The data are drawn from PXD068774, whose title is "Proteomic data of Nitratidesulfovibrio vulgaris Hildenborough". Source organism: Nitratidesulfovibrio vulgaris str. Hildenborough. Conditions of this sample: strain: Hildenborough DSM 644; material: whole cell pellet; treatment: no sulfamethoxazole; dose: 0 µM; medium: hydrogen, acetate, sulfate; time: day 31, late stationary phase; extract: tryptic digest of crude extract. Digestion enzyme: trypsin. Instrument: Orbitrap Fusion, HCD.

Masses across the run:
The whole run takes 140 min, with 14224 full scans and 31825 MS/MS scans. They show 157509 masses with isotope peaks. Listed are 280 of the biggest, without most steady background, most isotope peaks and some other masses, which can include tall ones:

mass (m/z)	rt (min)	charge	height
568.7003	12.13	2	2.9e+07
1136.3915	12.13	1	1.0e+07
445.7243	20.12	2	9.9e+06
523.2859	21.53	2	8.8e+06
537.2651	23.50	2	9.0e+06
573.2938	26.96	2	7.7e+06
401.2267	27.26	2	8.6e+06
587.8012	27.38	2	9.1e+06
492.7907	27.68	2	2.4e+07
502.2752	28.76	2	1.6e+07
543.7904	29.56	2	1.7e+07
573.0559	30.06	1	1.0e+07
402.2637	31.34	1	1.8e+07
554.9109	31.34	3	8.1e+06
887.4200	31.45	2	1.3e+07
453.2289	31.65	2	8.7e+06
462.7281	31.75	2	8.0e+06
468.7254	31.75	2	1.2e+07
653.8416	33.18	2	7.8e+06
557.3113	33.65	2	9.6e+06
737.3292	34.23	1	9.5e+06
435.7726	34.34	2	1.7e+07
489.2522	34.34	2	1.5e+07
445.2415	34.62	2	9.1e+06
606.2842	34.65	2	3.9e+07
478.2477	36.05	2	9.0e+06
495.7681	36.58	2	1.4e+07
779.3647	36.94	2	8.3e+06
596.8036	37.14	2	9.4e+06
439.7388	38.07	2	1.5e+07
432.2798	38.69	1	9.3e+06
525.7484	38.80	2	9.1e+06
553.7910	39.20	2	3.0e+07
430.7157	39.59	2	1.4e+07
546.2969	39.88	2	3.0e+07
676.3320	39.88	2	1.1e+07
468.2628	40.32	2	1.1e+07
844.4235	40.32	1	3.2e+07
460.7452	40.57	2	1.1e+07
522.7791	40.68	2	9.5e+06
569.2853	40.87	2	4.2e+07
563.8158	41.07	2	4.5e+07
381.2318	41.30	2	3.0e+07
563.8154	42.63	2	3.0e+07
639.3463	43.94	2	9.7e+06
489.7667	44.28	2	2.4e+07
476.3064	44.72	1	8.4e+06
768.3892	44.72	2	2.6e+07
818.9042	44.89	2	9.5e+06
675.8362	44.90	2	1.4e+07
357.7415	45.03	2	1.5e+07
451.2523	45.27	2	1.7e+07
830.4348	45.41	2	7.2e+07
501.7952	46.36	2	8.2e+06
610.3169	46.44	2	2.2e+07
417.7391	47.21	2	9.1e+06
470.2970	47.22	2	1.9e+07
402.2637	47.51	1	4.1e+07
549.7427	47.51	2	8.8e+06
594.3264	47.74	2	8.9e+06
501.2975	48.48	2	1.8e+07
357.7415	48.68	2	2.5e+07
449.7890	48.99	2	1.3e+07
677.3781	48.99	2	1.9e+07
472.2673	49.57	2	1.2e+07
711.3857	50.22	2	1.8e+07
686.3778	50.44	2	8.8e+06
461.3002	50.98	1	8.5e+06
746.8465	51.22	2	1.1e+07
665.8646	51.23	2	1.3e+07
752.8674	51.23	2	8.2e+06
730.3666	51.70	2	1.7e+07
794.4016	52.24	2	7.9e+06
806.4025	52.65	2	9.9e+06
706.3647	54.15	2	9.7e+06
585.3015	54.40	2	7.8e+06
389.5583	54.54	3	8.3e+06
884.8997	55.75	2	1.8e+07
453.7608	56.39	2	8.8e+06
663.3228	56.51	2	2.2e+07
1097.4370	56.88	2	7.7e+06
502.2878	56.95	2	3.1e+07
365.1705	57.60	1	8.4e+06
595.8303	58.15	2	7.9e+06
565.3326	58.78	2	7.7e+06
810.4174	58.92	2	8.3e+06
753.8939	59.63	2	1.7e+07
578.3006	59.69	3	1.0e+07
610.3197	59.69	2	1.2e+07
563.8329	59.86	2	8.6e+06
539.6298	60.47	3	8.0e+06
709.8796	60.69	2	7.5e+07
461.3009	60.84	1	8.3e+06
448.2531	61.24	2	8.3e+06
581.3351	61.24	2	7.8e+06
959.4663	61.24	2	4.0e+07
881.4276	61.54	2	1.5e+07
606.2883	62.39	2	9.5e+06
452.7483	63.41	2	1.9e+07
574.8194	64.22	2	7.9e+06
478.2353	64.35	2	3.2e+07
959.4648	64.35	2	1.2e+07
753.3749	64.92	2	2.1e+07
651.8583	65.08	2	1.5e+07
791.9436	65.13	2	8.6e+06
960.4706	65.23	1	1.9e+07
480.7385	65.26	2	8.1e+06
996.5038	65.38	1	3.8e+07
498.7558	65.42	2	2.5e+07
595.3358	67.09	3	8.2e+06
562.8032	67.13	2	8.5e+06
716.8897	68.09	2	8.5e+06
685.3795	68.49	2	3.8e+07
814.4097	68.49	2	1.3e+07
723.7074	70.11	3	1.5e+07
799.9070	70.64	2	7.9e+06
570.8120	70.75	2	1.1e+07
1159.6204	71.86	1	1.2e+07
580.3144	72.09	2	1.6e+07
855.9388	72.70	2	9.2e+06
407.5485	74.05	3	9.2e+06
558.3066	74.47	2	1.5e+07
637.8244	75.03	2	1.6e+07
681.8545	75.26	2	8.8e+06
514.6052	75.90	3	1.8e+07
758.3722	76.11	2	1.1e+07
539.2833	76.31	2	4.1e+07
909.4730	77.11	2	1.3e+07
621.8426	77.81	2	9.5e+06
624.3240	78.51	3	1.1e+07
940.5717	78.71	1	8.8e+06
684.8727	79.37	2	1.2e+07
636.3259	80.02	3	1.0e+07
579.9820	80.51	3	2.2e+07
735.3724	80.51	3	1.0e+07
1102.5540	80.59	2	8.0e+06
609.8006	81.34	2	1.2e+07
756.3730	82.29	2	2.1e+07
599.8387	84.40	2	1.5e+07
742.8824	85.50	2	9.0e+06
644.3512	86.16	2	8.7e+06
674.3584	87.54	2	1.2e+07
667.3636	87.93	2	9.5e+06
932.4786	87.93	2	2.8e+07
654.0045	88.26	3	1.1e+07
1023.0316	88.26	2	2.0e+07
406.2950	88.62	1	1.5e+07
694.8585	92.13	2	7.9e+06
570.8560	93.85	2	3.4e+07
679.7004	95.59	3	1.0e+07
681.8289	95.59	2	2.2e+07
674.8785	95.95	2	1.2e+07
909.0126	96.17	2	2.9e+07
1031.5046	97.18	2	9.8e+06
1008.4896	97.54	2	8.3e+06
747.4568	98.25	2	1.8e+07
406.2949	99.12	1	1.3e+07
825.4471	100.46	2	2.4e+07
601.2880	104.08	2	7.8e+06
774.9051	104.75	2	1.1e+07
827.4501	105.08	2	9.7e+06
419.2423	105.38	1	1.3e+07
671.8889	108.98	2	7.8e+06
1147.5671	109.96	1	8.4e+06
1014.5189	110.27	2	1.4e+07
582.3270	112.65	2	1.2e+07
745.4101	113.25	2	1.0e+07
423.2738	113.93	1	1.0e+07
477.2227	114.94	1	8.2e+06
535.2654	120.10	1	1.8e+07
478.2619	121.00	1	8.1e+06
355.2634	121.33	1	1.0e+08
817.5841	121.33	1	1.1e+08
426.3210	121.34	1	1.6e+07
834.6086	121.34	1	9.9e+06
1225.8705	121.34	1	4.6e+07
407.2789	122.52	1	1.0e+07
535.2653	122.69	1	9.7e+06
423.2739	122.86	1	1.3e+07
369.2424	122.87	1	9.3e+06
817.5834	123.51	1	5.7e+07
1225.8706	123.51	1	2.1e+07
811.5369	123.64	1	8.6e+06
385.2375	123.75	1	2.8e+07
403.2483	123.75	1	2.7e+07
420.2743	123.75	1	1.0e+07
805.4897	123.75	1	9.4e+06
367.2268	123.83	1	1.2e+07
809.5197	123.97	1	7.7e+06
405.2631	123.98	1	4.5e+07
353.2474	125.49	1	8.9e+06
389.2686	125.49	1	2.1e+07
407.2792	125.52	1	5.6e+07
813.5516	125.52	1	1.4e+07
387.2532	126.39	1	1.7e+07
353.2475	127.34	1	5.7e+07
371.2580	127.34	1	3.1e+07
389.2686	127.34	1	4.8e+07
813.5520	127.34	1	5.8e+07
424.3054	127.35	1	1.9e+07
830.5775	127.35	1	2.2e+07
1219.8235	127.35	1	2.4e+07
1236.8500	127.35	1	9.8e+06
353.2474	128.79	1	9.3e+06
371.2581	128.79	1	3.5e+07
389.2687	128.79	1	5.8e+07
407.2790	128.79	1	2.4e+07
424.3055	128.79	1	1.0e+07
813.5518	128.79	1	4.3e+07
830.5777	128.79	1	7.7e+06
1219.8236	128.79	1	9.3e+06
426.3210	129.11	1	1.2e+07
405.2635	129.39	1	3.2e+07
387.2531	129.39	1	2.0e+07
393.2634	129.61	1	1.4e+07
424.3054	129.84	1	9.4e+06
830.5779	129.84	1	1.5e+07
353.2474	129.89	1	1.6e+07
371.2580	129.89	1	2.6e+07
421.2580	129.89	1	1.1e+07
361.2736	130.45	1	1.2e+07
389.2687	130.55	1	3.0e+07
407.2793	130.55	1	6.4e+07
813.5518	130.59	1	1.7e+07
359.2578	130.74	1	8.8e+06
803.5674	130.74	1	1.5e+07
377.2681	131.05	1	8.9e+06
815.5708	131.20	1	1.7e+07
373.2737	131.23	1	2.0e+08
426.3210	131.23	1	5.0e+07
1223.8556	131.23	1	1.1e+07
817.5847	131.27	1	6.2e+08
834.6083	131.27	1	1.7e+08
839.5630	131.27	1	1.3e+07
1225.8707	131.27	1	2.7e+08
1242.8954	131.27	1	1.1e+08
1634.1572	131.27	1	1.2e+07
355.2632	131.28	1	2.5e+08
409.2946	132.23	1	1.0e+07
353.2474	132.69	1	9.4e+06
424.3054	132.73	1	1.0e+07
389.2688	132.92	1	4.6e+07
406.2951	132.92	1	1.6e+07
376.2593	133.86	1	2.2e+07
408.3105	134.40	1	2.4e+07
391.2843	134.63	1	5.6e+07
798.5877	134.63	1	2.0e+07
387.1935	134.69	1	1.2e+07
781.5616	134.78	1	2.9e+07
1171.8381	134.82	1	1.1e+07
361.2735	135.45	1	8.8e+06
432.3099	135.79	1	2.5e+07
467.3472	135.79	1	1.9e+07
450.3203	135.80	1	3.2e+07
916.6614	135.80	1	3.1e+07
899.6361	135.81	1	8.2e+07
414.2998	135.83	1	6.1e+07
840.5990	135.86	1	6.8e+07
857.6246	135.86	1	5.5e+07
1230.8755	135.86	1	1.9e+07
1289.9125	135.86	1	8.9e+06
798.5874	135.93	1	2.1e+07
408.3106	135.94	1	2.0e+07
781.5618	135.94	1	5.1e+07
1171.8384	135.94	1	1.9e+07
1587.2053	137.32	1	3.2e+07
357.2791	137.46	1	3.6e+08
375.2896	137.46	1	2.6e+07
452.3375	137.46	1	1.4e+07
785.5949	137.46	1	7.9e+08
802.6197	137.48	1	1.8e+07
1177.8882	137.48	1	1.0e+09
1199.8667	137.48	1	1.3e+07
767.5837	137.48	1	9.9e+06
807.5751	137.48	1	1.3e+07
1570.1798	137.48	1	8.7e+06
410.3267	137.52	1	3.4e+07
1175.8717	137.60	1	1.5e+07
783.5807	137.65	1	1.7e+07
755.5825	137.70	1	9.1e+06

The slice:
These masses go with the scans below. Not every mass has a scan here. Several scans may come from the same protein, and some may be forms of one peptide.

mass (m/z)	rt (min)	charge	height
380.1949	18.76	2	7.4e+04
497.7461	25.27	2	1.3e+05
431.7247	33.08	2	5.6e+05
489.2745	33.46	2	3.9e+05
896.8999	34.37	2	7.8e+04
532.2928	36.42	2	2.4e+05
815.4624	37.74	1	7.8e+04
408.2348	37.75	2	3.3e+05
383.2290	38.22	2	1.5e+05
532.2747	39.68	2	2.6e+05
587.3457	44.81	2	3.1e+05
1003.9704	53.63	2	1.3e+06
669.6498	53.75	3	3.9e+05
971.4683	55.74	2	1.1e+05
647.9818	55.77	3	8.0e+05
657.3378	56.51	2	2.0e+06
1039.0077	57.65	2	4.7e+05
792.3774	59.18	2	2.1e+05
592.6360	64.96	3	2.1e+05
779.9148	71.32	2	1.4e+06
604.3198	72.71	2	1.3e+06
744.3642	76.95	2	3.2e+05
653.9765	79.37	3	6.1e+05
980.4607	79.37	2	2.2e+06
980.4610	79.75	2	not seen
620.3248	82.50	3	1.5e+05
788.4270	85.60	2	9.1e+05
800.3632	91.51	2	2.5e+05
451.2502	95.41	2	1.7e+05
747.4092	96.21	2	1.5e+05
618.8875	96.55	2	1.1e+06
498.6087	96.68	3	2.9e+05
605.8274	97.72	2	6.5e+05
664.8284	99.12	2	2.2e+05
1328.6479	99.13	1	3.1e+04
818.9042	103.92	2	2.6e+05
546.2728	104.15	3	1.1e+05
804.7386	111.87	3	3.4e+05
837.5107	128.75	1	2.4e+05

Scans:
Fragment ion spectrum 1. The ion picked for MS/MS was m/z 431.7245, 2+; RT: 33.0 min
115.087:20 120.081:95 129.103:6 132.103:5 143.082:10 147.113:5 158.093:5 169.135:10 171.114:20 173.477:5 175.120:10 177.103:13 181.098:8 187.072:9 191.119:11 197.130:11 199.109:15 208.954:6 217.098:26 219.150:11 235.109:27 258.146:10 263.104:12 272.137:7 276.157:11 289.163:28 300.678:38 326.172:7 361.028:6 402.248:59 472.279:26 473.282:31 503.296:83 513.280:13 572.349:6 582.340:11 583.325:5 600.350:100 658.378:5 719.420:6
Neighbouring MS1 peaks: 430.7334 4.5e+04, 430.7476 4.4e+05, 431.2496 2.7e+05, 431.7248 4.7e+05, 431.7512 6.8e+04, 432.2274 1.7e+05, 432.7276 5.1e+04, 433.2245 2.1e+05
Putative IDs: {"FDPTLGGR": "99%"}
Peak assignments: 175.120 is y1, 289.163 is y3, 402.248 is y4, 503.296 is y5, 600.350 is y6, 300.678 is y6²⁺, 263.104 is b2, 158.093 is y1-NH3, 272.137 is y3-NH3, 582.340 is y6-H2O, 583.325 is y6-NH3, 235.109 is a2, 171.114 is internal LG, 181.098 is internal PT-H2O, 199.109 is internal PT, 120.081 is imm. F

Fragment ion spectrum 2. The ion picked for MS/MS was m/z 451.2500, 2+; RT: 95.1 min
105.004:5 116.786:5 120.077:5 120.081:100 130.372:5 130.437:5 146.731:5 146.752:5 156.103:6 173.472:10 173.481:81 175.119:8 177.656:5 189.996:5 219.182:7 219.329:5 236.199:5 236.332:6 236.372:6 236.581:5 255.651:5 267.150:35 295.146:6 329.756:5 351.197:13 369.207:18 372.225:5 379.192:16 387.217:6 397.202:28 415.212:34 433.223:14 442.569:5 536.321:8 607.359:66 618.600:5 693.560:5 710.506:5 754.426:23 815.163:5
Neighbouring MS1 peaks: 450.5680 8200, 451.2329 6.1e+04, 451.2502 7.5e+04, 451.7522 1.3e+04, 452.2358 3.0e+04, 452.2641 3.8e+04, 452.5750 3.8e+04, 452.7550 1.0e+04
Putative IDs: {"FFAFTLR": "95%"}
Peak assignments: 175.119 is y1, 536.321 is y4, 607.359 is y5, 754.426 is y6, 295.146 is b2, 372.225 is y3-NH3, 369.207 is y6-NH3²⁺, 267.150 is a2, 120.081 is imm. F

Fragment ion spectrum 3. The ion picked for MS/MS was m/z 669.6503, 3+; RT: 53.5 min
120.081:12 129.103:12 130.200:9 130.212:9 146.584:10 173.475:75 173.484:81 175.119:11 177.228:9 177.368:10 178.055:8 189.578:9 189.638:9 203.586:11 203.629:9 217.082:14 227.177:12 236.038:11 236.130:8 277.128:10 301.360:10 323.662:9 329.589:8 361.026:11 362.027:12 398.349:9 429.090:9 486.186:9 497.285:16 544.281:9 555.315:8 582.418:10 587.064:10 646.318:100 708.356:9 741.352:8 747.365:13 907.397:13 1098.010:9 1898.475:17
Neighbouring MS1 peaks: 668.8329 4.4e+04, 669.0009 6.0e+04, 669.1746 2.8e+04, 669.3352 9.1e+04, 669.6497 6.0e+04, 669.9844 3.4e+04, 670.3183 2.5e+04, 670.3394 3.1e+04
Putative IDs: {"SEDTAILLEQC[Carbamidomethyl]TPGSETR": "90%"}
Peak assignments: 175.119 is y1, 646.318 is y6, 323.662 is y6²⁺, 747.365 is y7, 907.397 is y8, 217.082 is b2, 486.186 is b5-H2O

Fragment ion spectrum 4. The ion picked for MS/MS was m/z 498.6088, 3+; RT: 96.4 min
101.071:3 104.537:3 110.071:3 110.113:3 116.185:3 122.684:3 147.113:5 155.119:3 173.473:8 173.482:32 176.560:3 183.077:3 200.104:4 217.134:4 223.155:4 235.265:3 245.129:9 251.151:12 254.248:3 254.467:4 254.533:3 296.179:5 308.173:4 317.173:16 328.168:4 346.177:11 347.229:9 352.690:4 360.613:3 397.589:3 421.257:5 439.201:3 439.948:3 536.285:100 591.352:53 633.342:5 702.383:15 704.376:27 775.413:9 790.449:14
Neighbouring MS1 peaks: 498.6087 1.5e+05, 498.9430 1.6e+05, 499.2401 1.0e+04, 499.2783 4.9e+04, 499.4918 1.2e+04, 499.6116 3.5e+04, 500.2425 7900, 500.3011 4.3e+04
Putative IDs: {"HLGIDPAAQPFTVK": "99%"}
Peak assignments: 147.113 is y1, 347.229 is y3, 591.352 is y5, 296.179 is y5²⁺, 790.449 is y7, 251.151 is b2, 308.173 is b3, 421.257 is b4, 536.285 is b5, 633.342 is b6, 317.173 is b6²⁺, 704.376 is b7, 352.690 is b7²⁺, 775.413 is b8, 702.383 is y6-NH3, 223.155 is a2, 200.104 is internal AQ, 217.134 is internal PF-CO, 245.129 is internal PF, 328.168 is internal PFT-H2O, 346.177 is internal PFT, 101.071 is imm. Q, 110.071 is imm. H

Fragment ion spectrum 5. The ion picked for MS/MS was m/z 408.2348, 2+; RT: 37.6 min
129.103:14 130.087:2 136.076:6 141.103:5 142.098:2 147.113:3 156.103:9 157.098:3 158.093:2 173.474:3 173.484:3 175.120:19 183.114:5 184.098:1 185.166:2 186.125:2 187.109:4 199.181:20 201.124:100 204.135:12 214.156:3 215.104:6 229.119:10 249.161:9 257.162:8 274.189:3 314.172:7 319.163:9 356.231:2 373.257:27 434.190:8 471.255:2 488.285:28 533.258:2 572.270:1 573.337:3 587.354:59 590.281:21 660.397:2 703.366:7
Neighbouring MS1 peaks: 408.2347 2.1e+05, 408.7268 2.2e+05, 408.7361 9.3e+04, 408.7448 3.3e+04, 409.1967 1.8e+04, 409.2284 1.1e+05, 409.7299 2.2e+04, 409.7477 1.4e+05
Putative IDs: {"DIVDVVR": "98%"}
Peak assignments: 175.120 is y1, 274.189 is y2, 373.257 is y3, 488.285 is y4, 587.354 is y5, 229.119 is b2, 158.093 is y1-NH3, 257.162 is y2-NH3, 356.231 is y3-NH3, 471.255 is y4-NH3, 201.124 is a2, 187.109 is internal VD-CO, 215.104 is internal VD, 314.172 is internal VDV
Likely also present: LLGVDDGK [z=2] - 147.113 is y1, 204.135 is y2, 319.163 is y3, 434.190 is y4, 533.258 is y5, 590.281 is y6, 703.366 is y7

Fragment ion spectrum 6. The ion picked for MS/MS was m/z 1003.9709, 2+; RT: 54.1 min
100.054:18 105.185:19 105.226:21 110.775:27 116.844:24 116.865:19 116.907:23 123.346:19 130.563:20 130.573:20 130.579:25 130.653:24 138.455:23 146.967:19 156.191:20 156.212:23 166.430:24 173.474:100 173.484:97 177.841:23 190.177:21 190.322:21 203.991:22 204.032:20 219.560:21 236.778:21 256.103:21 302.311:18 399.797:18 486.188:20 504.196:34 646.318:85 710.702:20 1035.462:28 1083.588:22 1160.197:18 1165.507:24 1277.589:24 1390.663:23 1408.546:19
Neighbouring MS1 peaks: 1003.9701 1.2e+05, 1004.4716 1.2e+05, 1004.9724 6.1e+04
Putative IDs: {"SEDTAILLEQC[Carbamidomethyl]TPGSETR": "90%"}
Peak assignments: 646.318 is y6, 1035.462 is y9, 1277.589 is y11, 1390.663 is y12, 504.196 is b5, 486.188 is b5-H2O

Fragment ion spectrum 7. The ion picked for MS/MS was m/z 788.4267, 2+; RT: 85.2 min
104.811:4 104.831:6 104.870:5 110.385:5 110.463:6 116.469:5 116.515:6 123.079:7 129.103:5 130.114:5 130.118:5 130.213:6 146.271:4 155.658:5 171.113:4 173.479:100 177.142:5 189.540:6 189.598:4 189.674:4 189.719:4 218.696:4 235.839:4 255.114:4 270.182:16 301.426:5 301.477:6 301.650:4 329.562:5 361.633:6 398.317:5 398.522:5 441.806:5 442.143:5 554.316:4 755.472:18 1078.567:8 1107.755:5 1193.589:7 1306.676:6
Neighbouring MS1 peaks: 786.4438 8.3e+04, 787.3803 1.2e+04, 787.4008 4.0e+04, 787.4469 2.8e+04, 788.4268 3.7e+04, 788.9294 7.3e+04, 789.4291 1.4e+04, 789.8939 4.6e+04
Putative IDs: {"GLVLDYC[Carbamidomethyl]PAVLVEK": "90%"}
Peak assignments: 755.472 is y7, 1078.567 is y9, 1193.589 is y10, 1306.676 is y11, 171.113 is b2, 270.182 is b3, 129.103 is y1-H2O

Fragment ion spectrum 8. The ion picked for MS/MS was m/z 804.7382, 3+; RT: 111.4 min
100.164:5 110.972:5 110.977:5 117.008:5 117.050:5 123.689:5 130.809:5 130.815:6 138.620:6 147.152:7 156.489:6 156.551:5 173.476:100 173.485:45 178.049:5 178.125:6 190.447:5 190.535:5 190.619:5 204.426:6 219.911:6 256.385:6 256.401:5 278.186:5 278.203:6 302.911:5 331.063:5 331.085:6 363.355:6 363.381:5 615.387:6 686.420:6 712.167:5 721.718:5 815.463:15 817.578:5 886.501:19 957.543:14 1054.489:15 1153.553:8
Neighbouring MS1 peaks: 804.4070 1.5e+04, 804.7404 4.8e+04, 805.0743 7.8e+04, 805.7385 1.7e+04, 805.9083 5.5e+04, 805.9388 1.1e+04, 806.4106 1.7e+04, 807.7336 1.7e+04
Putative IDs: {"SGTATALHEDAVSGSAAAEALDLVR": "90%"}
Peak assignments: 615.387 is y5, 686.420 is y6, 815.463 is y7, 886.501 is y8, 957.543 is y9, 1054.489 is b11, 1153.553 is b12

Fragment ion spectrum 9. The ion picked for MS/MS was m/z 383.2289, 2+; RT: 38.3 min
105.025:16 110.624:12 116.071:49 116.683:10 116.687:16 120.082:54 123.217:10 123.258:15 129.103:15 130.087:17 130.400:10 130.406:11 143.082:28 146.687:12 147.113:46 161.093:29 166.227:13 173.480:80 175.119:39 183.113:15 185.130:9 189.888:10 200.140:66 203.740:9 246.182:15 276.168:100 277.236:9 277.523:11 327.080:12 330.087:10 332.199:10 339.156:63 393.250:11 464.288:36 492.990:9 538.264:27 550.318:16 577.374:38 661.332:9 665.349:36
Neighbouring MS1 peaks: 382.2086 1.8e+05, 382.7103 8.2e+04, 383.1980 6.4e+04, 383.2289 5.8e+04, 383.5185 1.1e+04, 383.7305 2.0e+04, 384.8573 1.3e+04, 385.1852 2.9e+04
Putative IDs: {"STLAFVK": "90%"}
Peak assignments: 147.113 is y1, 246.182 is y2, 393.250 is y3, 464.288 is y4, 577.374 is y5, 129.103 is y1-H2O, 130.087 is y1-NH3, 161.093 is a2, 332.199 is internal LAF, 120.082 is imm. F

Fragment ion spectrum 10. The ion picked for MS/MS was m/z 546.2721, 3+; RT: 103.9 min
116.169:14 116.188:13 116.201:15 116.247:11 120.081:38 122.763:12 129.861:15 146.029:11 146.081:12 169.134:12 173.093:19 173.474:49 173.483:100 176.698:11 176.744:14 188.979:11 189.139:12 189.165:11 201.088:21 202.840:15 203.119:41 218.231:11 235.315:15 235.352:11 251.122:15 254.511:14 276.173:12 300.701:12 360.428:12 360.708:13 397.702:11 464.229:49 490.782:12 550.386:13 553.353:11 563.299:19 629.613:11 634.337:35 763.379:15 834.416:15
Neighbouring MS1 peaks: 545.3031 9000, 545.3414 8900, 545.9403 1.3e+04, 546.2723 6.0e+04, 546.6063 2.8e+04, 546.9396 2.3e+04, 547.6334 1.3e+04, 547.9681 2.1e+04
Putative IDs: {"AEVAGDLFAEAVSAMR": "90%"}
Peak assignments: 464.229 is y4, 563.299 is y5, 634.337 is y6, 763.379 is y7, 834.416 is y8, 201.088 is b2, 173.093 is a2, 120.081 is imm. F

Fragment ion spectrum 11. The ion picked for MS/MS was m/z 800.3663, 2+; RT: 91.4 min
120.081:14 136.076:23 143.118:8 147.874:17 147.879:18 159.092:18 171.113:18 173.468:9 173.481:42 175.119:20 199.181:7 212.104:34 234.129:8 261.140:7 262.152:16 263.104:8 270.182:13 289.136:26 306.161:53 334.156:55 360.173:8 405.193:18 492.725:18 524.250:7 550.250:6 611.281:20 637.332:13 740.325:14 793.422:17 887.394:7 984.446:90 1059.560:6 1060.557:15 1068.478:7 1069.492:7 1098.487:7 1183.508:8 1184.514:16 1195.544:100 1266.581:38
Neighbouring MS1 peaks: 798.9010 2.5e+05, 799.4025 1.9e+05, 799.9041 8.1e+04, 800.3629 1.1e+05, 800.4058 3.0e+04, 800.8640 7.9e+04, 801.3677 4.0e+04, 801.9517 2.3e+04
Putative IDs: {"WFAPNPFESYADR": "99%"}
Peak assignments: 175.119 is y1, 524.250 is y4, 611.281 is y5, 740.325 is y6, 887.394 is y7, 984.446 is y8, 492.725 is y8²⁺, 1098.487 is y9, 1195.544 is y10, 1266.581 is y11, 334.156 is b2, 405.193 is b3, 306.161 is a2, 212.104 is internal PN, 120.081 is imm. F, 136.076 is imm. Y, 159.092 is imm. W

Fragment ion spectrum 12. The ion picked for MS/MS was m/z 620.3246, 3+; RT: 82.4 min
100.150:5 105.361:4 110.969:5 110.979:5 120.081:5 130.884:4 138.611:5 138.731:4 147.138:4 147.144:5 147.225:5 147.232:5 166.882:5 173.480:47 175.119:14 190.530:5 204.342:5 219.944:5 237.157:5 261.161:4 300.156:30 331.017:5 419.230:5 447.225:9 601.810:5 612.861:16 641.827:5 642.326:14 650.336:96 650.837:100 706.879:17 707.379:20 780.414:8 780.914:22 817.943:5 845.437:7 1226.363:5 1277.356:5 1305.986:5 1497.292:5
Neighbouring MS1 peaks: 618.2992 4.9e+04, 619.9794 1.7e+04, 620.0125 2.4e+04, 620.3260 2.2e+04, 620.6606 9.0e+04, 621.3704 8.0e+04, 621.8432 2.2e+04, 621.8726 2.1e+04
Putative IDs: {"ADIFIPSGGRPNTINMR": "90%"}
Peak assignments: 175.119 is y1, 845.437 is y7, 601.810 is y11²⁺, 650.336 is y12²⁺, 706.879 is y13²⁺, 780.414 is y14²⁺, 300.156 is b3, 447.225 is b4, 641.827 is y12-NH3²⁺, 419.230 is a4, 120.081 is imm. F, 650.837 is y12²⁺+i, 707.379 is y13²⁺+i

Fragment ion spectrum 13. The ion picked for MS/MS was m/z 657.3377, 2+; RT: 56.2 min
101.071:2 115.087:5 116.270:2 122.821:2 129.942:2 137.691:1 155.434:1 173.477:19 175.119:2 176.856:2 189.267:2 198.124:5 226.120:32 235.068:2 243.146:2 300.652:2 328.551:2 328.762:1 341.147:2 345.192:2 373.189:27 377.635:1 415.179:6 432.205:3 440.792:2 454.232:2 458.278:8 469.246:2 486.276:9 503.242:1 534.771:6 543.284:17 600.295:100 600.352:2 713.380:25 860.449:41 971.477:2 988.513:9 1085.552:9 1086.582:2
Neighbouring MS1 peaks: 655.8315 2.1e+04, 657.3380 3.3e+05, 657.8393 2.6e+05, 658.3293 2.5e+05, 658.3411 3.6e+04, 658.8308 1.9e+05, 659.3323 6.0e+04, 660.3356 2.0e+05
Putative IDs: {"LDPQFLPAPC[Carbamidomethyl]R": "99%"}
Peak assignments: 175.119 is y1, 432.205 is y3, 503.242 is y4, 600.295 is y5, 300.652 is y5²⁺, 713.380 is y6, 860.449 is y7, 988.513 is y8, 1085.552 is y9, 543.284 is y9²⁺, 454.232 is b4, 415.179 is y3-NH3, 971.477 is y8-NH3, 534.771 is y9-NH3²⁺, 198.124 is internal PQ-CO, 226.120 is internal PQ, 341.147 is internal DPQ, 373.189 is internal PQF, 486.276 is internal PQFL, 101.071 is imm. Q

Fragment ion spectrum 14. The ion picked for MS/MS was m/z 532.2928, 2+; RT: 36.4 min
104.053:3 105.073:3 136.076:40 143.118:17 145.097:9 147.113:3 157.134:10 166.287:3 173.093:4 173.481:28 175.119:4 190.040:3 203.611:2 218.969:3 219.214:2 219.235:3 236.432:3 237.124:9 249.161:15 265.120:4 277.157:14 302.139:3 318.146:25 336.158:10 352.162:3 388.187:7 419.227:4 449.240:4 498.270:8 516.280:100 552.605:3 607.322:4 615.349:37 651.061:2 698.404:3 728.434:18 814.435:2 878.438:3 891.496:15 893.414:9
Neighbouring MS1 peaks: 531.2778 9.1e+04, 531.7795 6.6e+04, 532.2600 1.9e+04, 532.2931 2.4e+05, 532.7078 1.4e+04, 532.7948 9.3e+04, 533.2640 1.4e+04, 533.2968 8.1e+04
Putative IDs: {"ATYLVPGGGTK": "99%"}
Peak assignments: 147.113 is y1, 419.227 is y5, 516.280 is y6, 615.349 is y7, 728.434 is y8, 891.496 is y9, 173.093 is b2, 336.158 is b3, 449.240 is b4, 498.270 is y6-H2O, 318.146 is b3-H2O, 145.097 is a2, 237.124 is internal TY-CO, 249.161 is internal YL-CO, 265.120 is internal TY, 277.157 is internal YL, 136.076 is imm. Y

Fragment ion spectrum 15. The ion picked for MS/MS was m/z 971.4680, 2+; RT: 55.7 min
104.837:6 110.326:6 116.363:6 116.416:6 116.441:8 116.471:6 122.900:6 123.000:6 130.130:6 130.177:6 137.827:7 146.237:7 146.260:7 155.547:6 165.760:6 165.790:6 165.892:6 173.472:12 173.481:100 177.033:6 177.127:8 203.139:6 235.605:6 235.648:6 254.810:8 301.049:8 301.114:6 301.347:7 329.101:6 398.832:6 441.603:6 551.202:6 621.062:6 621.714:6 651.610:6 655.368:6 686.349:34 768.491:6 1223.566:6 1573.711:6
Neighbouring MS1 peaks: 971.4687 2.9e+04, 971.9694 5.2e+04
Putative IDs: {"VVAVTDGHGAAYDPEGLDR": "60%", "none of these": "40%"}
Peak assignments: 686.349 is y6, 1573.711 is y15

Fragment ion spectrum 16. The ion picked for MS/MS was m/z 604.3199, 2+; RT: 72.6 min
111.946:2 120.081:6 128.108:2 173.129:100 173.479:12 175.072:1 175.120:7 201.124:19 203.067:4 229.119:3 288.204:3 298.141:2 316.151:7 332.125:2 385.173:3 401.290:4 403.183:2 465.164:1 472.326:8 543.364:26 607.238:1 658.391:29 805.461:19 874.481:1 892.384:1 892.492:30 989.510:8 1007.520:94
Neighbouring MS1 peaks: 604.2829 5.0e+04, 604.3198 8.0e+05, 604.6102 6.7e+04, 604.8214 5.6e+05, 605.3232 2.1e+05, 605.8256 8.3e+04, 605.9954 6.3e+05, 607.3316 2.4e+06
Putative IDs: {"SIDSFDAALLR": "99%"}
Peak assignments: 175.120 is y1, 288.204 is y2, 401.290 is y3, 472.326 is y4, 543.364 is y5, 658.391 is y6, 805.461 is y7, 892.492 is y8, 1007.520 is y9, 201.124 is b2, 316.151 is b3, 403.183 is b4, 874.481 is y8-H2O, 989.510 is y9-H2O, 298.141 is b3-H2O, 385.173 is b4-H2O, 173.129 is a2, 175.072 is internal DS-CO, 203.067 is internal DS, 229.119 is internal ID, 465.164 is internal DSFD, 120.081 is imm. F

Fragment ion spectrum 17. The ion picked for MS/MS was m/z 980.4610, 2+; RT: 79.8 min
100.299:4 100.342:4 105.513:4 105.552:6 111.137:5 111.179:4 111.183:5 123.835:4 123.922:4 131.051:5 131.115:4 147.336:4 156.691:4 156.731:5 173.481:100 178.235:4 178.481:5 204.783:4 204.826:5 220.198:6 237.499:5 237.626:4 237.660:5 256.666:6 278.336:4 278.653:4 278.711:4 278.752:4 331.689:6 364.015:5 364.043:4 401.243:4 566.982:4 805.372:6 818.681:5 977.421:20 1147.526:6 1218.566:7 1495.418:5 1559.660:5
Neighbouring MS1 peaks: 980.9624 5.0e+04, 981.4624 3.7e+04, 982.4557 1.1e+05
Putative IDs: {"ELDEAALAAVGDVADESER": "60%", "none of these": "40%"}
Peak assignments: 805.372 is y7, 977.421 is y9, 1147.526 is y11, 1218.566 is y12

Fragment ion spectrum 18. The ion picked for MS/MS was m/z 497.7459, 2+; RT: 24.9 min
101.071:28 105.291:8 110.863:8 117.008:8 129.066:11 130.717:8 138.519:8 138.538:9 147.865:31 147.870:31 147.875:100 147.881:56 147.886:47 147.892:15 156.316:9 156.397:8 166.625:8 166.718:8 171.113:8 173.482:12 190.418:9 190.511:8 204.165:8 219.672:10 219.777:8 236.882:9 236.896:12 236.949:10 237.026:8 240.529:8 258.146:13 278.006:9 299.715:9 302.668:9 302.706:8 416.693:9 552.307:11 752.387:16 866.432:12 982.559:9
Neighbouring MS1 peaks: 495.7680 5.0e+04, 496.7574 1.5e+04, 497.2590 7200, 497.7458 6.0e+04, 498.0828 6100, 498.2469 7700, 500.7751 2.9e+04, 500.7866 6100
Putative IDs: {"GANAEYLEK": "90%"}
Peak assignments: 552.307 is y4, 752.387 is y6, 866.432 is y7, 129.066 is b2, 258.146 is y2-H2O, 101.071 is a2

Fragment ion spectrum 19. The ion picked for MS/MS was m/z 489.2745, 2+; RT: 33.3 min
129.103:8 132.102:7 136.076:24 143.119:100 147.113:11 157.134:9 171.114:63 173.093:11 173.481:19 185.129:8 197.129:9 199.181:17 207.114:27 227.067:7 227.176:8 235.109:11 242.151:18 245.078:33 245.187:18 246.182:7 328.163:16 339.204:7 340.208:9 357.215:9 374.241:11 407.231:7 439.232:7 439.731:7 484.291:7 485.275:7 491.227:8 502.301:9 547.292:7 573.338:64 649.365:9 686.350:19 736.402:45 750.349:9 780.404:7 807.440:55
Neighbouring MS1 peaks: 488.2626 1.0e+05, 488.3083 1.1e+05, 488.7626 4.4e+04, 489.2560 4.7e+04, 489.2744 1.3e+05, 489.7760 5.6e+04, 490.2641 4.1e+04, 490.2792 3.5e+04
Putative IDs: {"GLAYAQQVK": "99%"}
Peak assignments: 147.113 is y1, 246.182 is y2, 374.241 is y3, 502.301 is y4, 573.338 is y5, 736.402 is y6, 807.440 is y7, 171.114 is b2, 242.151 is b3, 129.103 is y1-H2O, 357.215 is y3-NH3, 484.291 is y4-H2O, 485.275 is y4-NH3, 143.119 is a2, 157.134 is internal LA-CO, 185.129 is internal LA, 207.114 is internal AY-CO, 235.109 is internal AY, 328.163 is internal AQQ, 491.227 is internal YAQQ, 136.076 is imm. Y

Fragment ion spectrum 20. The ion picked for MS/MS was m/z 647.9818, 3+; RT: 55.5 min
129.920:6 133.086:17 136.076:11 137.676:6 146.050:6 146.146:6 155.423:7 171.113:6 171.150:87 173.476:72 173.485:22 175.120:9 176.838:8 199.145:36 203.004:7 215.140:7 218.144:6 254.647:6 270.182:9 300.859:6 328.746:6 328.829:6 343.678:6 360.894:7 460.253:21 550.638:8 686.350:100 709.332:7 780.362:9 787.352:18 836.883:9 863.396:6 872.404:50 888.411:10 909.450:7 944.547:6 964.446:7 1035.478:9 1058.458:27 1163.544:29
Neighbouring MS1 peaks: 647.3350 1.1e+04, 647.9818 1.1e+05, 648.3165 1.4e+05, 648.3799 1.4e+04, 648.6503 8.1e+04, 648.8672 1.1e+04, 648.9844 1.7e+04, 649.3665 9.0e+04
Putative IDs: {"VVAVTDGHGAAYDPEGLDR": "99%"}
Peak assignments: 175.120 is y1, 460.253 is y4, 686.350 is y6, 343.678 is y6²⁺, 964.446 is y8, 1035.478 is y9, 1163.544 is y11, 787.352 is y15²⁺, 836.883 is y16²⁺, 872.404 is y17²⁺, 199.145 is b2, 270.182 is b3, 863.396 is y17-H2O²⁺, 171.150 is a2, 171.113 is internal VA, 136.076 is imm. Y

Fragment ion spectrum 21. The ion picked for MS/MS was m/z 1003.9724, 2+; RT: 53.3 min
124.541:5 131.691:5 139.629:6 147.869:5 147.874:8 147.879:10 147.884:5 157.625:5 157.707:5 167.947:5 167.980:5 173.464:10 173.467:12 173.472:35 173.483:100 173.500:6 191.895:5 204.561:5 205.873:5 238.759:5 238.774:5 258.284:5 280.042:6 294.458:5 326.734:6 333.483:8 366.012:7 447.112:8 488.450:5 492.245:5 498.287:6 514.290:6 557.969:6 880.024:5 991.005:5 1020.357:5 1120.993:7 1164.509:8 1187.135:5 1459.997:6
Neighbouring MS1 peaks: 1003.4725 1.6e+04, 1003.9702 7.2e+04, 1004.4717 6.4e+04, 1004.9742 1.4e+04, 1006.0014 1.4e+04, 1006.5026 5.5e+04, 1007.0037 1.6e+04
Putative IDs: {"SEDTAILLEQC[Carbamidomethyl]TPGSETR": "60%", "none of these": "40%"}
Peak assignments: 492.245 is y4, 1164.509 is y10

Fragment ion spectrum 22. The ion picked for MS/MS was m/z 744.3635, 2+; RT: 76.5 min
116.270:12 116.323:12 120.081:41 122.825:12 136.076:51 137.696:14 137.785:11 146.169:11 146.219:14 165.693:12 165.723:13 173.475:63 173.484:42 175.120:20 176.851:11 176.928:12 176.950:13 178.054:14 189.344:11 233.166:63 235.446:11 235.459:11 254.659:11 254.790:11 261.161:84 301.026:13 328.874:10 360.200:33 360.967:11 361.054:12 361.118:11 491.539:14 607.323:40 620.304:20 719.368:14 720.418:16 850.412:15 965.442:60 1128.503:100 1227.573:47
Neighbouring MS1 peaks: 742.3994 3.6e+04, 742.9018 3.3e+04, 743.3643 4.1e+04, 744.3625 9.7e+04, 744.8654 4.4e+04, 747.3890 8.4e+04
Putative IDs: {"IFVYDMVTQSER": "99%"}
Peak assignments: 175.120 is y1, 620.304 is y5, 719.368 is y6, 850.412 is y7, 965.442 is y8, 1128.503 is y9, 1227.573 is y10, 261.161 is b2, 233.166 is a2, 120.081 is imm. F, 136.076 is imm. Y

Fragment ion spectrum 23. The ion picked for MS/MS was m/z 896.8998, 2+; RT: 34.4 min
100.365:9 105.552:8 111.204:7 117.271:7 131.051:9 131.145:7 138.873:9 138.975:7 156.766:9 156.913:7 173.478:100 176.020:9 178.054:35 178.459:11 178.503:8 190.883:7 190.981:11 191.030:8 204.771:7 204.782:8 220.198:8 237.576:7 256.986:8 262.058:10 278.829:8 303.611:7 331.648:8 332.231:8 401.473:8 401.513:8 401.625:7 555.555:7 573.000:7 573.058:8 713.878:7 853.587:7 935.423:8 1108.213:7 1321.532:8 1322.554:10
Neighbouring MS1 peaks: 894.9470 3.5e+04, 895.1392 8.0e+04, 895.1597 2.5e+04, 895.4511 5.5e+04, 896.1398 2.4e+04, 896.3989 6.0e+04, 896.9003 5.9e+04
Putative IDs: unknown

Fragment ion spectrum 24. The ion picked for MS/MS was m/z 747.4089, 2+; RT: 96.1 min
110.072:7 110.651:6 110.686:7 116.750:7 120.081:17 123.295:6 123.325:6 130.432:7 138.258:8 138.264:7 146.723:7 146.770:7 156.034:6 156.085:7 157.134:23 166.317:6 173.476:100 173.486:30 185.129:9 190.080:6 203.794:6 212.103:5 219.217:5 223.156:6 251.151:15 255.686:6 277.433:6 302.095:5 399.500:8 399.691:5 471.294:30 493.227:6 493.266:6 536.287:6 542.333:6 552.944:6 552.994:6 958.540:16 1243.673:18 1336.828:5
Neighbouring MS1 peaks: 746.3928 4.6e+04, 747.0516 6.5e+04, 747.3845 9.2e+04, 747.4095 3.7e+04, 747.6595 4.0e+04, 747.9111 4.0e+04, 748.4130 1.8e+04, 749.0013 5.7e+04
Putative IDs: {"HLGIDPAAQPFTVK": "60%", "none of these": "40%"}
Peak assignments: 958.540 is y9, 1243.673 is y12, 251.151 is b2, 536.287 is b5, 223.156 is a2, 110.072 is imm. H, 120.081 is imm. F

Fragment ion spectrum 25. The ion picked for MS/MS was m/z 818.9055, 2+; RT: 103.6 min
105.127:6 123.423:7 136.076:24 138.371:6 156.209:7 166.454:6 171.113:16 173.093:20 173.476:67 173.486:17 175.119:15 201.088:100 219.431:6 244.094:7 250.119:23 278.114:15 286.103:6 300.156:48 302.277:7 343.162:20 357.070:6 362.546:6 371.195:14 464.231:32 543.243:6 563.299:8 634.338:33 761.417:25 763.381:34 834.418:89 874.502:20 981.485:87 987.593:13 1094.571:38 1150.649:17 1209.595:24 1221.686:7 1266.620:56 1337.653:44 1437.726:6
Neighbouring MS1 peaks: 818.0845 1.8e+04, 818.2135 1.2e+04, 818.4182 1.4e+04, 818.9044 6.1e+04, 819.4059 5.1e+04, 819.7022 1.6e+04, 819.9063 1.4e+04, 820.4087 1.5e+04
The same neutral mass as scan 10, in a different charge state and at about the same time. Shared peaks include scan 10's b2, y4, y5, y6, y7 and y8.
Putative IDs: {"AEVAGDLFAEAVSAMR": "99%"}
Peak assignments: 175.119 is y1, 464.231 is y4, 563.299 is y5, 634.338 is y6, 763.381 is y7, 834.418 is y8, 981.485 is y9, 1094.571 is y10, 1209.595 is y11, 1266.620 is y12, 1337.653 is y13, 201.088 is b2, 300.156 is b3, 371.195 is b4, 543.243 is b6, 173.093 is a2, 171.113 is internal VA, 244.094 is internal AGD, 343.162 is internal VAGD

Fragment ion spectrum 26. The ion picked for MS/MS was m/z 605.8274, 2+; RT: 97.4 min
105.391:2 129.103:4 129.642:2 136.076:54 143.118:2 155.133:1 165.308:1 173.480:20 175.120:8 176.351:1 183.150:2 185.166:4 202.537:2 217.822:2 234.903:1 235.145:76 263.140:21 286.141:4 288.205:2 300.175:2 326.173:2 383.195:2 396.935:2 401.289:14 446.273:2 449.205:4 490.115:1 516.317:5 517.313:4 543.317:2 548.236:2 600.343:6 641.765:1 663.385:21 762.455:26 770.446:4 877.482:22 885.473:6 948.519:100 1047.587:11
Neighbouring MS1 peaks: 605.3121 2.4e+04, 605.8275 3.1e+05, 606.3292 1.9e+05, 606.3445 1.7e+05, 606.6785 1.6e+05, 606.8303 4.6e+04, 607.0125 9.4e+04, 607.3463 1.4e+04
Putative IDs: {"YVADVFDILR": "99%"}
Peak assignments: 175.120 is y1, 288.205 is y2, 401.289 is y3, 516.317 is y4, 663.385 is y5, 762.455 is y6, 877.482 is y7, 948.519 is y8, 1047.587 is y9, 263.140 is b2, 449.205 is b4, 235.145 is a2, 286.141 is internal VAD, 136.076 is imm. Y

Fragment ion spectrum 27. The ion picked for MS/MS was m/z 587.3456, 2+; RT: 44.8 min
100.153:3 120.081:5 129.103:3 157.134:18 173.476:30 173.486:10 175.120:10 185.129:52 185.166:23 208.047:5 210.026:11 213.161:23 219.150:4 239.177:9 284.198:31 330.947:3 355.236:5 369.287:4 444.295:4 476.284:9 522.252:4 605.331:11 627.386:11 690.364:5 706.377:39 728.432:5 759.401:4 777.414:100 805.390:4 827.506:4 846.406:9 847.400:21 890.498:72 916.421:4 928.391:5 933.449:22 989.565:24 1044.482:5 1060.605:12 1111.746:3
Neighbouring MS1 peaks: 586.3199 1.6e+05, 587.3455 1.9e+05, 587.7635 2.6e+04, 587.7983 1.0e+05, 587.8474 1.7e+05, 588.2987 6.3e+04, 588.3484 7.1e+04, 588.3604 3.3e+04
Putative IDs: {"IAVIATESTIR": "99%"}
Peak assignments: 175.120 is y1, 476.284 is y4, 605.331 is y5, 706.377 is y6, 777.414 is y7, 890.498 is y8, 989.565 is y9, 1060.605 is y10, 185.129 is b2, 284.198 is b3, 759.401 is y7-H2O, 157.134 is a2, 185.166 is internal VI-CO, 213.161 is internal VI, 355.236 is internal AVIA
Likely also present: LQQDMDVLGR [z=2] - 444.295 is y4, 690.364 is y6, 805.390 is y7, 933.449 is y8

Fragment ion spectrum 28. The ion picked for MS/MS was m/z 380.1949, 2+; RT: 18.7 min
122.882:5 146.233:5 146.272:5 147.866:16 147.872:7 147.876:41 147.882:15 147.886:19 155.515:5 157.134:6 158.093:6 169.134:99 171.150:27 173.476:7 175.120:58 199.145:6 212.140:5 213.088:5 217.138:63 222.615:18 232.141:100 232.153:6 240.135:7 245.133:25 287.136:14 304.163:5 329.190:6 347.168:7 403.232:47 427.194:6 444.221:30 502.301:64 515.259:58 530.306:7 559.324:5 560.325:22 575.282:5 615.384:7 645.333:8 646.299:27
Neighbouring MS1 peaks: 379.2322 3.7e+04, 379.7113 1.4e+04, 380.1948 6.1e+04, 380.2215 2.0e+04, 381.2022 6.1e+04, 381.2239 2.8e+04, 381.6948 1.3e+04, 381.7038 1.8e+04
Putative IDs: {"LMAPDGR": "99%"}
Peak assignments: 175.120 is y1, 232.141 is y2, 347.168 is y3, 444.221 is y4, 222.615 is y4²⁺, 515.259 is y5, 646.299 is y6, 245.133 is b2, 158.093 is y1-NH3, 427.194 is y4-NH3, 217.138 is a2, 213.088 is internal PD

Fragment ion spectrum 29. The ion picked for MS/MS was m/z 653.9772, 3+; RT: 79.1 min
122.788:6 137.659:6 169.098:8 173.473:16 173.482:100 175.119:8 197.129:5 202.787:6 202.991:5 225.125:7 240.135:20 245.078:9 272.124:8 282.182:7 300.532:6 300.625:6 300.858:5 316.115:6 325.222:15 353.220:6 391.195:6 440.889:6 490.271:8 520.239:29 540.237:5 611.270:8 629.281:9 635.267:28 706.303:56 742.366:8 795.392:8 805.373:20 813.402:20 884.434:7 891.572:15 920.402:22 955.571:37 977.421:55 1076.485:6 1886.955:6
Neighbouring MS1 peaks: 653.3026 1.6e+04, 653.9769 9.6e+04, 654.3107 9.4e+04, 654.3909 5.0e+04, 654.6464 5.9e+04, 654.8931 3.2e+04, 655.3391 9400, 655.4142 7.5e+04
Putative IDs: {"ELDEAALAAVGDVADESER": "99%"}
Peak assignments: 175.119 is y1, 391.195 is y3, 520.239 is y4, 635.267 is y5, 706.303 is y6, 805.373 is y7, 920.402 is y8, 977.421 is y9, 1076.485 is y10, 629.281 is b6, 742.366 is b7, 813.402 is b8, 884.434 is b9, 225.125 is b2-H2O, 540.237 is b5-H2O, 611.270 is b6-H2O, 795.392 is b8-H2O, 245.078 is internal DE, 272.124 is internal EAA, 316.115 is internal DEA
Likely also present: APALPLALAPVM[Oxidation]K [z=2] - 169.098 is b2, 240.135 is b3, 353.220 is b4, 490.271 is y4, 955.571 is y9

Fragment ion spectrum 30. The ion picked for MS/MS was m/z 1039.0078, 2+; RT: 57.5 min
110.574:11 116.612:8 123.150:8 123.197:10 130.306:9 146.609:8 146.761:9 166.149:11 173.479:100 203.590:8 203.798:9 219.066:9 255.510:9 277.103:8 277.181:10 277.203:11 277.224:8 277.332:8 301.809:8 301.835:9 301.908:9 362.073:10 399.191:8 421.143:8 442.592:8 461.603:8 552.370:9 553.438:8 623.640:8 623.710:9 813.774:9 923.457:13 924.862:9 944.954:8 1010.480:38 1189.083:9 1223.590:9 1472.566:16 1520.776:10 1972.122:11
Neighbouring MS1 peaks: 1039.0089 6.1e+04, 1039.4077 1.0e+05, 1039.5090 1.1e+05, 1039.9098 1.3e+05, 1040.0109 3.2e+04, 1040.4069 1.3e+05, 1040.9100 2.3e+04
Putative IDs: {"ELEANPSINVSPSFDATGTK": "60%", "none of these": "40%"}
Peak assignments: 923.457 is y9, 1010.480 is y10, 1223.590 is y12, 1520.776 is y15

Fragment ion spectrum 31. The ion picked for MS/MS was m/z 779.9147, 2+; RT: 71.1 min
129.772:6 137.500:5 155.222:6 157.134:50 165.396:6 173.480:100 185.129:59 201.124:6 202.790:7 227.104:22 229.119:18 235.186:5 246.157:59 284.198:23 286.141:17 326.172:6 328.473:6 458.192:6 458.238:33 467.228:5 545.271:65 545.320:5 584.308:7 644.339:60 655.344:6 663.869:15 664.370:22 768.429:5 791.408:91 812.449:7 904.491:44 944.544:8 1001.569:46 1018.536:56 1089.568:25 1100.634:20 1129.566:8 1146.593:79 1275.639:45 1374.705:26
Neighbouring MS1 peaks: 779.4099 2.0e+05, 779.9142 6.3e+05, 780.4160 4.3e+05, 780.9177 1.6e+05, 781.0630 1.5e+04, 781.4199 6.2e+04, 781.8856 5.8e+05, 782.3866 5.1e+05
Putative IDs: {"AIVEGANLFVSPDAR": "99%"}
Peak assignments: 246.157 is y2, 458.238 is y4, 545.271 is y5, 644.339 is y6, 791.408 is y7, 904.491 is y8, 1018.536 is y9, 1089.568 is y10, 1146.593 is y11, 1275.639 is y12, 1374.705 is y13, 185.129 is b2, 284.198 is b3, 655.344 is b7, 768.429 is b8, 1129.566 is y11-NH3, 157.134 is a2, 201.124 is internal VE-CO, 229.119 is internal VE, 286.141 is internal VEG
Likely also present: SGSPEVGGQTLGDILK [z=2] - 458.192 is b5, 944.544 is y9, 1001.569 is y10, 1100.634 is y11

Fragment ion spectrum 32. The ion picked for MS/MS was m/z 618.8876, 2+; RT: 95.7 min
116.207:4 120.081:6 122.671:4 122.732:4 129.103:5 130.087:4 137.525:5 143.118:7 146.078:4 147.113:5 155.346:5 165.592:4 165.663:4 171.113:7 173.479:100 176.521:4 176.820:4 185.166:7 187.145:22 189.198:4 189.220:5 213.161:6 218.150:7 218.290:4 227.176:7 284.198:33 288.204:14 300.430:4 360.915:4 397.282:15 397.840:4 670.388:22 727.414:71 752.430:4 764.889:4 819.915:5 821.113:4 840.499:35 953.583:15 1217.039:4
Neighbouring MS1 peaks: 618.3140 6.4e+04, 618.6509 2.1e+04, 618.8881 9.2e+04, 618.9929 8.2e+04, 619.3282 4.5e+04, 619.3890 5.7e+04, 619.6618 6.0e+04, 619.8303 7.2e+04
Putative IDs: {"AVILLGPLGDIR": "99%"}
Peak assignments: 288.204 is y2, 670.388 is y6, 727.414 is y7, 840.499 is y8, 953.583 is y9, 171.113 is b2, 284.198 is b3, 397.282 is b4, 143.118 is a2, 185.166 is internal VI-CO, 213.161 is internal VI, 227.176 is internal IL

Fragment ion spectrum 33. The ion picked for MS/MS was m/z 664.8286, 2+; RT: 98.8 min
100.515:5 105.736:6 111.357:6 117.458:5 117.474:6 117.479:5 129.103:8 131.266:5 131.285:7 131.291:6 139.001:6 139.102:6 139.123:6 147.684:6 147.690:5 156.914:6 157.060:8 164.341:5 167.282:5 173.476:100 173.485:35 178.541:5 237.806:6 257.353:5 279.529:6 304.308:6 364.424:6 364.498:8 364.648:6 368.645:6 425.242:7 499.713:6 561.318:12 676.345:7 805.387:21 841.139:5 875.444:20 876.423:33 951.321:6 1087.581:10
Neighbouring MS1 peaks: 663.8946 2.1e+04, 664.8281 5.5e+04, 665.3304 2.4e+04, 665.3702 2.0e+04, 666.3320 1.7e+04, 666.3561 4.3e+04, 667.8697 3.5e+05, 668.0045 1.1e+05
Putative IDs: {"[Gln->pyro-Glu]-QLDIAEDSLWR": "90%"}
Peak assignments: 561.318 is y4, 676.345 is y5, 805.387 is y6, 876.423 is y7

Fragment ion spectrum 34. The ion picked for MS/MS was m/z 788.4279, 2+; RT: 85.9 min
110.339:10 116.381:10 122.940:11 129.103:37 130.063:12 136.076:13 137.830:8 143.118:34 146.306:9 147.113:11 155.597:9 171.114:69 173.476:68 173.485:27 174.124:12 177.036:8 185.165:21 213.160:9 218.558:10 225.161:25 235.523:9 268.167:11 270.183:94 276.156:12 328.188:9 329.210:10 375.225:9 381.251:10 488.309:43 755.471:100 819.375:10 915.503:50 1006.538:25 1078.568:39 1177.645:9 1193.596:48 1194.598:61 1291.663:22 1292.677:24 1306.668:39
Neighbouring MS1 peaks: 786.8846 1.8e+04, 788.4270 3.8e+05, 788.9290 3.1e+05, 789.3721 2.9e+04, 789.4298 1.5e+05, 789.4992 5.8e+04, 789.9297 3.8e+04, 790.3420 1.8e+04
The same precursor as scan 7. Recurring here: scan 7's b2, b3, y7, y9, y10 and y11.
Putative IDs: {"GLVLDYC[Carbamidomethyl]PAVLVEK": "99%"}
Peak assignments: 147.113 is y1, 276.156 is y2, 375.225 is y3, 488.309 is y4, 755.471 is y7, 915.503 is y8, 1078.568 is y9, 1193.596 is y10, 1306.668 is y11, 171.114 is b2, 270.183 is b3, 129.103 is y1-H2O, 143.118 is a2, 185.165 is internal LV-CO, 213.160 is internal LV, 268.167 is internal PAV, 328.188 is internal VLD, 381.251 is internal PAVL, 136.076 is imm. Y, 1194.598 is y10+i

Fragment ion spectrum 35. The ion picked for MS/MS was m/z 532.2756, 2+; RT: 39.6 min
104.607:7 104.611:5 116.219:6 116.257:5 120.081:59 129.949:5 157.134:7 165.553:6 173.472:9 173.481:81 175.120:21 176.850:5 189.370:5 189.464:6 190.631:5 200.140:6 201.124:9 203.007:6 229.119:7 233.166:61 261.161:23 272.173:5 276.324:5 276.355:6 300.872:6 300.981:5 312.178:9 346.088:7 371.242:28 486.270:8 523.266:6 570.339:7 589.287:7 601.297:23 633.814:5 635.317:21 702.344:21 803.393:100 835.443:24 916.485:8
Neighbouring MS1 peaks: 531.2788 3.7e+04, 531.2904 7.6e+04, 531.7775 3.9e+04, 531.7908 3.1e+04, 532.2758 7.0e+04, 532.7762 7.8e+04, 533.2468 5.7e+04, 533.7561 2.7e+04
Putative IDs: {"FLTTDDVPR": "99%"}
Peak assignments: 175.120 is y1, 272.173 is y2, 371.242 is y3, 486.270 is y4, 601.297 is y5, 702.344 is y6, 803.393 is y7, 916.485 is y8, 261.161 is b2, 233.166 is a2, 523.266 is prec-H2O²⁺, 120.081 is imm. F

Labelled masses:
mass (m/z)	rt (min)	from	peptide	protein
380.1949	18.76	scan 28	LMAPDGR	Glu/Leu/Phe/Val dehydrogenase family protein (Q72DG5)
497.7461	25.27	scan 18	GANAEYLEK	Glu/Leu/Phe/Val dehydrogenase family protein (Q72DG5)
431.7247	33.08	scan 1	FDPTLGGR	Glu/Leu/Phe/Val dehydrogenase family protein (Q72DG5)
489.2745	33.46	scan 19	GLAYAQQVK	Glu/Leu/Phe/Val dehydrogenase family protein (Q72DG5)
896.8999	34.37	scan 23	unassigned	-
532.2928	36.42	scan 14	ATYLVPGGGTK	Glu/Leu/Phe/Val dehydrogenase family protein (Q72DG5)
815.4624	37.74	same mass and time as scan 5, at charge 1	DIVDVVR	Glu/Leu/Phe/Val dehydrogenase family protein (Q72DG5)
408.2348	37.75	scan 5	DIVDVVR	Glu/Leu/Phe/Val dehydrogenase family protein (Q72DG5)
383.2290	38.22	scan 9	STLAFVK	tolB
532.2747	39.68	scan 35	FLTTDDVPR	murI
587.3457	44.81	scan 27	IAVIATESTIR	murI
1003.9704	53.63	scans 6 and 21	SEDTAILLEQC[Carbamidomethyl]TPGSETR	Glu/Leu/Phe/Val dehydrogenase family protein (Q72DG5)
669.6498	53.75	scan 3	SEDTAILLEQC[Carbamidomethyl]TPGSETR	Glu/Leu/Phe/Val dehydrogenase family protein (Q72DG5)
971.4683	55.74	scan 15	VVAVTDGHGAAYDPEGLDR (uncertain)	Glu/Leu/Phe/Val dehydrogenase family protein (Q72DG5), if the peptide is right
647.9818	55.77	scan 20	VVAVTDGHGAAYDPEGLDR	Glu/Leu/Phe/Val dehydrogenase family protein (Q72DG5)
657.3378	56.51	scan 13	LDPQFLPAPC[Carbamidomethyl]R	Glu/Leu/Phe/Val dehydrogenase family protein (Q72DG5)
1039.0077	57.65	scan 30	ELEANPSINVSPSFDATGTK (uncertain)	tolB, if the peptide is right
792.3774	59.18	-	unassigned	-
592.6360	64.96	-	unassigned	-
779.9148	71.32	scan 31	AIVEGANLFVSPDAR	Glu/Leu/Phe/Val dehydrogenase family protein (Q72DG5)
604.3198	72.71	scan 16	SIDSFDAALLR	Glu/Leu/Phe/Val dehydrogenase family protein (Q72DG5)
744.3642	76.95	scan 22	IFVYDMVTQSER	tolB
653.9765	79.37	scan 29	ELDEAALAAVGDVADESER	Glu/Leu/Phe/Val dehydrogenase family protein (Q72DG5)
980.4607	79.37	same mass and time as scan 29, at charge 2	ELDEAALAAVGDVADESER	Glu/Leu/Phe/Val dehydrogenase family protein (Q72DG5)
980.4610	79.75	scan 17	ELDEAALAAVGDVADESER (uncertain)	Glu/Leu/Phe/Val dehydrogenase family protein (Q72DG5), if the peptide is right
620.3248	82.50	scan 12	ADIFIPSGGRPNTINMR	Glu/Leu/Phe/Val dehydrogenase family protein (Q72DG5)
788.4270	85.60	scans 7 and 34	GLVLDYC[Carbamidomethyl]PAVLVEK	Glu/Leu/Phe/Val dehydrogenase family protein (Q72DG5)
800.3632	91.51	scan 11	WFAPNPFESYADR	Glu/Leu/Phe/Val dehydrogenase family protein (Q72DG5)
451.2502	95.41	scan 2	FFAFTLR	Glu/Leu/Phe/Val dehydrogenase family protein (Q72DG5)
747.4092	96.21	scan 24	HLGIDPAAQPFTVK (uncertain)	Glu/Leu/Phe/Val dehydrogenase family protein (Q72DG5), if the peptide is right
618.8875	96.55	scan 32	AVILLGPLGDIR	Glu/Leu/Phe/Val dehydrogenase family protein (Q72DG5)
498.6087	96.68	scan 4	HLGIDPAAQPFTVK	Glu/Leu/Phe/Val dehydrogenase family protein (Q72DG5)
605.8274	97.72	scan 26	YVADVFDILR	Glu/Leu/Phe/Val dehydrogenase family protein (Q72DG5)
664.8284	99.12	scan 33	[Gln->pyro-Glu]-QLDIAEDSLWR	Glu/Leu/Phe/Val dehydrogenase family protein (Q72DG5)
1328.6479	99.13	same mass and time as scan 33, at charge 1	[Gln->pyro-Glu]-QLDIAEDSLWR	Glu/Leu/Phe/Val dehydrogenase family protein (Q72DG5)
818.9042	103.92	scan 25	AEVAGDLFAEAVSAMR	Glu/Leu/Phe/Val dehydrogenase family protein (Q72DG5)
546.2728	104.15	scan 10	AEVAGDLFAEAVSAMR	Glu/Leu/Phe/Val dehydrogenase family protein (Q72DG5)
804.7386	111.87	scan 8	SGTATALHEDAVSGSAAAEALDLVR	Glu/Leu/Phe/Val dehydrogenase family protein (Q72DG5)
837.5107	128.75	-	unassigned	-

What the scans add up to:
- Scans 1, 2, 3, 4, 5, 6, 7, 8, 10, 11, 12, 13, 14, 16, 18, 19, 20, 25, 26, 28, 29, 31, 32, 33 and 34: 22 peptides of Glu/Leu/Phe/Val dehydrogenase family protein (DVU_0964, Q72DG5). These scans cover residues 7-31, 83-89, 91-101, 141-156, 174-182, 201-218, 295-307, 364-371, 377-395, 404-410, 425-435, 492-500, 511-522, 620-633, 660-678, 690-700, 727-743, 759-773, 819-828, 877-901 and 944-950 of its 997 residues. Scans 15, 17, 21 and 24 may belong here too.
- Scans 9 and 22: 2 peptides of Tol-Pal system protein TolB (tolB, Q726K4). These scans cover residues 178-184 and 368-379 of its 442 residues. Scan 30 may belong here too.
- Scans 27 and 35: 2 peptides of Glutamate racemase (murI, Q72E11). These scans cover residues 117-127 and 251-259 of its 282 residues.